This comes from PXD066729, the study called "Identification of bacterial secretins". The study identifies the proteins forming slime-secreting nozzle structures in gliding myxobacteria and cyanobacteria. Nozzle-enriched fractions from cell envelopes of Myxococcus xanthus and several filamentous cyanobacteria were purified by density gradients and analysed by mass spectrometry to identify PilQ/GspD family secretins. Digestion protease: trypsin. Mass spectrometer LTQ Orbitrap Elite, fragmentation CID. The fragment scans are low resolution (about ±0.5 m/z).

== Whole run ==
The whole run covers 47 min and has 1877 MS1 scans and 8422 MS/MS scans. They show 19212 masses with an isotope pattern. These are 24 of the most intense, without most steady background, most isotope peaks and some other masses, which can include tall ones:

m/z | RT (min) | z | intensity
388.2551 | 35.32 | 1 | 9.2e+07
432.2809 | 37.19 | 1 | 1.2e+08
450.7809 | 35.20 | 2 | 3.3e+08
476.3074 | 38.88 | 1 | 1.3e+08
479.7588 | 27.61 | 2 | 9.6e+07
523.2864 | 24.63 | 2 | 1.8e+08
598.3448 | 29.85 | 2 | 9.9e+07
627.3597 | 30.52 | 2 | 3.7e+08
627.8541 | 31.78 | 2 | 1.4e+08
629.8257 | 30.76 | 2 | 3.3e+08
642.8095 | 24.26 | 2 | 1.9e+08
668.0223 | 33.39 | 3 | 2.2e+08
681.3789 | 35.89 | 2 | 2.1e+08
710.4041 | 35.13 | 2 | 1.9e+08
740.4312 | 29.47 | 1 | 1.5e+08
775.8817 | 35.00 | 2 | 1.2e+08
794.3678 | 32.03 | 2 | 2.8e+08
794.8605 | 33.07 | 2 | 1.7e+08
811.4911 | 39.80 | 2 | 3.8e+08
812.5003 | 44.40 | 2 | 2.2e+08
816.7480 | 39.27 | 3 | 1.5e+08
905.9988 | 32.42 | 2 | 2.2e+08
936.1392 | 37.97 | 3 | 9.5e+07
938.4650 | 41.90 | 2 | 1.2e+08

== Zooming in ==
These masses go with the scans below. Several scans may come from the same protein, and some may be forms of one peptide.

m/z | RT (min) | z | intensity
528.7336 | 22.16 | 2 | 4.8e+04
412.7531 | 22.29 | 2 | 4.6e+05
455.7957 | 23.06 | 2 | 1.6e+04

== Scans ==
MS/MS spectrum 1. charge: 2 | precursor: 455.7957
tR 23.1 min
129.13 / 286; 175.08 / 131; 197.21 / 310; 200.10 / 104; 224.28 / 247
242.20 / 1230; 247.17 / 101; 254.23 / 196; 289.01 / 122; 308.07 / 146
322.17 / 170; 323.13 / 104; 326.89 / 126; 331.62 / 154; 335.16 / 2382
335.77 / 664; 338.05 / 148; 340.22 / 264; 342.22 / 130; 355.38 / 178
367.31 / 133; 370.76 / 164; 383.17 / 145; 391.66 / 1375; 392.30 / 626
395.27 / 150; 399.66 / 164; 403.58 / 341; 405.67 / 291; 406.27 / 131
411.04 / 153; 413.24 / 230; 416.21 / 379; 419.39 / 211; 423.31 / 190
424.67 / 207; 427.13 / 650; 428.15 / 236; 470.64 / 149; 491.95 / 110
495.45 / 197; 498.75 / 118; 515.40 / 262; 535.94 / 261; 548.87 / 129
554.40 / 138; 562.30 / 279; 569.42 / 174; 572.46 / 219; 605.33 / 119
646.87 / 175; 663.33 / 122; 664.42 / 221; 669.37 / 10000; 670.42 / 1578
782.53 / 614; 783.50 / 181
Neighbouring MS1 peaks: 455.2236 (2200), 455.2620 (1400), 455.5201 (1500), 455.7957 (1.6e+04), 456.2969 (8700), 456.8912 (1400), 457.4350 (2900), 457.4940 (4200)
Explained peaks:
m/z 416.21: y3 +IQR
m/z 515.40: y4 +V
m/z 572.46: y5 +G
m/z 669.37: y6 +P
m/z 335.16: y6^2
m/z 782.53: y7 +I
m/z 391.66: y7^2
m/z 242.20: b2 +KI
m/z 224.28: b2-18
m/z 670.42: y6 M+1
m/z 783.50: y7 M+1
Candidate sequences:
1. KIPGVIQR (prob. 0.95)
Protein: LamG-like jellyroll fold domain-containing protein (NIES46_08770, A0A5M3T086, Limnospira platensis)

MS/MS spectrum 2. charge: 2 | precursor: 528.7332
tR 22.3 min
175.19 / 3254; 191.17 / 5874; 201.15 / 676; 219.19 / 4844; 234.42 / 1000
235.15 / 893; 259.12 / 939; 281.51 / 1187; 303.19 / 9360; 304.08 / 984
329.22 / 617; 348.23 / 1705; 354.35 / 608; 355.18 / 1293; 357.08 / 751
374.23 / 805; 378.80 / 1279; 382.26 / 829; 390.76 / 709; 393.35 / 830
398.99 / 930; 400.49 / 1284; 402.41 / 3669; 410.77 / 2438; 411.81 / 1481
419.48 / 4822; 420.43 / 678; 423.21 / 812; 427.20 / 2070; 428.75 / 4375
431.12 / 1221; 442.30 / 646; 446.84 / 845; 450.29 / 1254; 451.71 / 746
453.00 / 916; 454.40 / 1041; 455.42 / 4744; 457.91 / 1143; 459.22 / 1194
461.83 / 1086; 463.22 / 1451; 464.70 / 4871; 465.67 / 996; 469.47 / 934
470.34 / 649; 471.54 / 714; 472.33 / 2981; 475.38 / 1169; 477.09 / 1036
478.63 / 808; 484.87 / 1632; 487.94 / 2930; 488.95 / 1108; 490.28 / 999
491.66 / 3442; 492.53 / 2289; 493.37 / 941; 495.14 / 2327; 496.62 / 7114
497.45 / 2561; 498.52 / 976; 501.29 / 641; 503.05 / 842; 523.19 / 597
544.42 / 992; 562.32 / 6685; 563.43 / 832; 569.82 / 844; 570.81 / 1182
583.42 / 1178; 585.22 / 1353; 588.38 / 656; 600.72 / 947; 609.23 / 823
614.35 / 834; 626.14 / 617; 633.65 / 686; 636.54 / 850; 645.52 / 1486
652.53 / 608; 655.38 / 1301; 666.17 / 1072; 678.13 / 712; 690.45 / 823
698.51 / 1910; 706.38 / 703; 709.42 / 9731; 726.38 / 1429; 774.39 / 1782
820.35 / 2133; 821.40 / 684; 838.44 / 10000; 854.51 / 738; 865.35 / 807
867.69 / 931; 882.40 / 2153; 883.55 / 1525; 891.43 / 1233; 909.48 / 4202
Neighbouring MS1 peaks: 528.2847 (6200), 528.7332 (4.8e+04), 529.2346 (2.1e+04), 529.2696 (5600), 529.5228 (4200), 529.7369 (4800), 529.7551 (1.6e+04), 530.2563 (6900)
Explained peaks:
m/z 175.19: y1 +R
m/z 303.19: y2 +Q
m/z 402.41: y3 +V
m/z 562.32: y4 +C[+57.0215]
m/z 709.42: y5 +M[+15.9949]
m/z 838.44: y6 +E
m/z 909.48: y7 +A
m/z 455.42: y7^2
m/z 219.19: b2 +FA
m/z 348.23: b3 +E
m/z 655.38: b5 +M[+15.9949]C[+57.0215]
m/z 882.40: b7 +VQ
m/z 891.43: y7-18
m/z 201.15: b2-18
m/z 865.35: b7-17
m/z 191.17: a2
m/z 854.51: a7
m/z 563.43: y4 M+1
m/z 883.55: b7 M+1
Candidate sequences:
1. FAEM[+15.9949]C[+57.0215]VQR (prob. 0.95)
Protein: Phycobilisome rod-core linker polypeptide (cpcG, A0A5M3T8G2, Limnospira platensis)

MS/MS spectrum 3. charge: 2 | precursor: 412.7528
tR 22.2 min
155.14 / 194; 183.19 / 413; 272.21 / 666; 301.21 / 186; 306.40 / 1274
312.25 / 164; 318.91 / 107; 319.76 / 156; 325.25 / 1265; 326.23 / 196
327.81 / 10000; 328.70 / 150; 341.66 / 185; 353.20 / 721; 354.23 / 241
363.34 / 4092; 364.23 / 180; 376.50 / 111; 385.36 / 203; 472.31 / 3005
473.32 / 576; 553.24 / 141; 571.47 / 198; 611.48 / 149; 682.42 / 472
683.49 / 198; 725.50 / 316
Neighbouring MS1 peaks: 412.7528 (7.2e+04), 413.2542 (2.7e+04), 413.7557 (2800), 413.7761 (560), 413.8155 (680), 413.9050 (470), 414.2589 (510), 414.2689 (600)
Explained peaks:
m/z 272.21: y2 +PR
m/z 385.36: b4
m/z 325.25: y3-18
Candidate sequences:
1. IITGPAPR (prob. 0.60)
Protein: NADH:ubiquinone reductase (non-electrogenic) (BHS09_07120, A0AAE6KR12, Myxococcus xanthus), if the peptide is right

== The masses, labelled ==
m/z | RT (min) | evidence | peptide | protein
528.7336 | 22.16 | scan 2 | FAEM[+15.9949]C[+57.0215]VQR | cpcG
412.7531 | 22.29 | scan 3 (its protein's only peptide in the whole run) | IITGPAPR (uncertain) | NADH:ubiquinone reductase (non-electrogenic) (A0AAE6KR12), if the peptide is right (rests on one peptide)
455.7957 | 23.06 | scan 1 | KIPGVIQR | LamG-like jellyroll fold domain-containing protein (A0A5M3T086)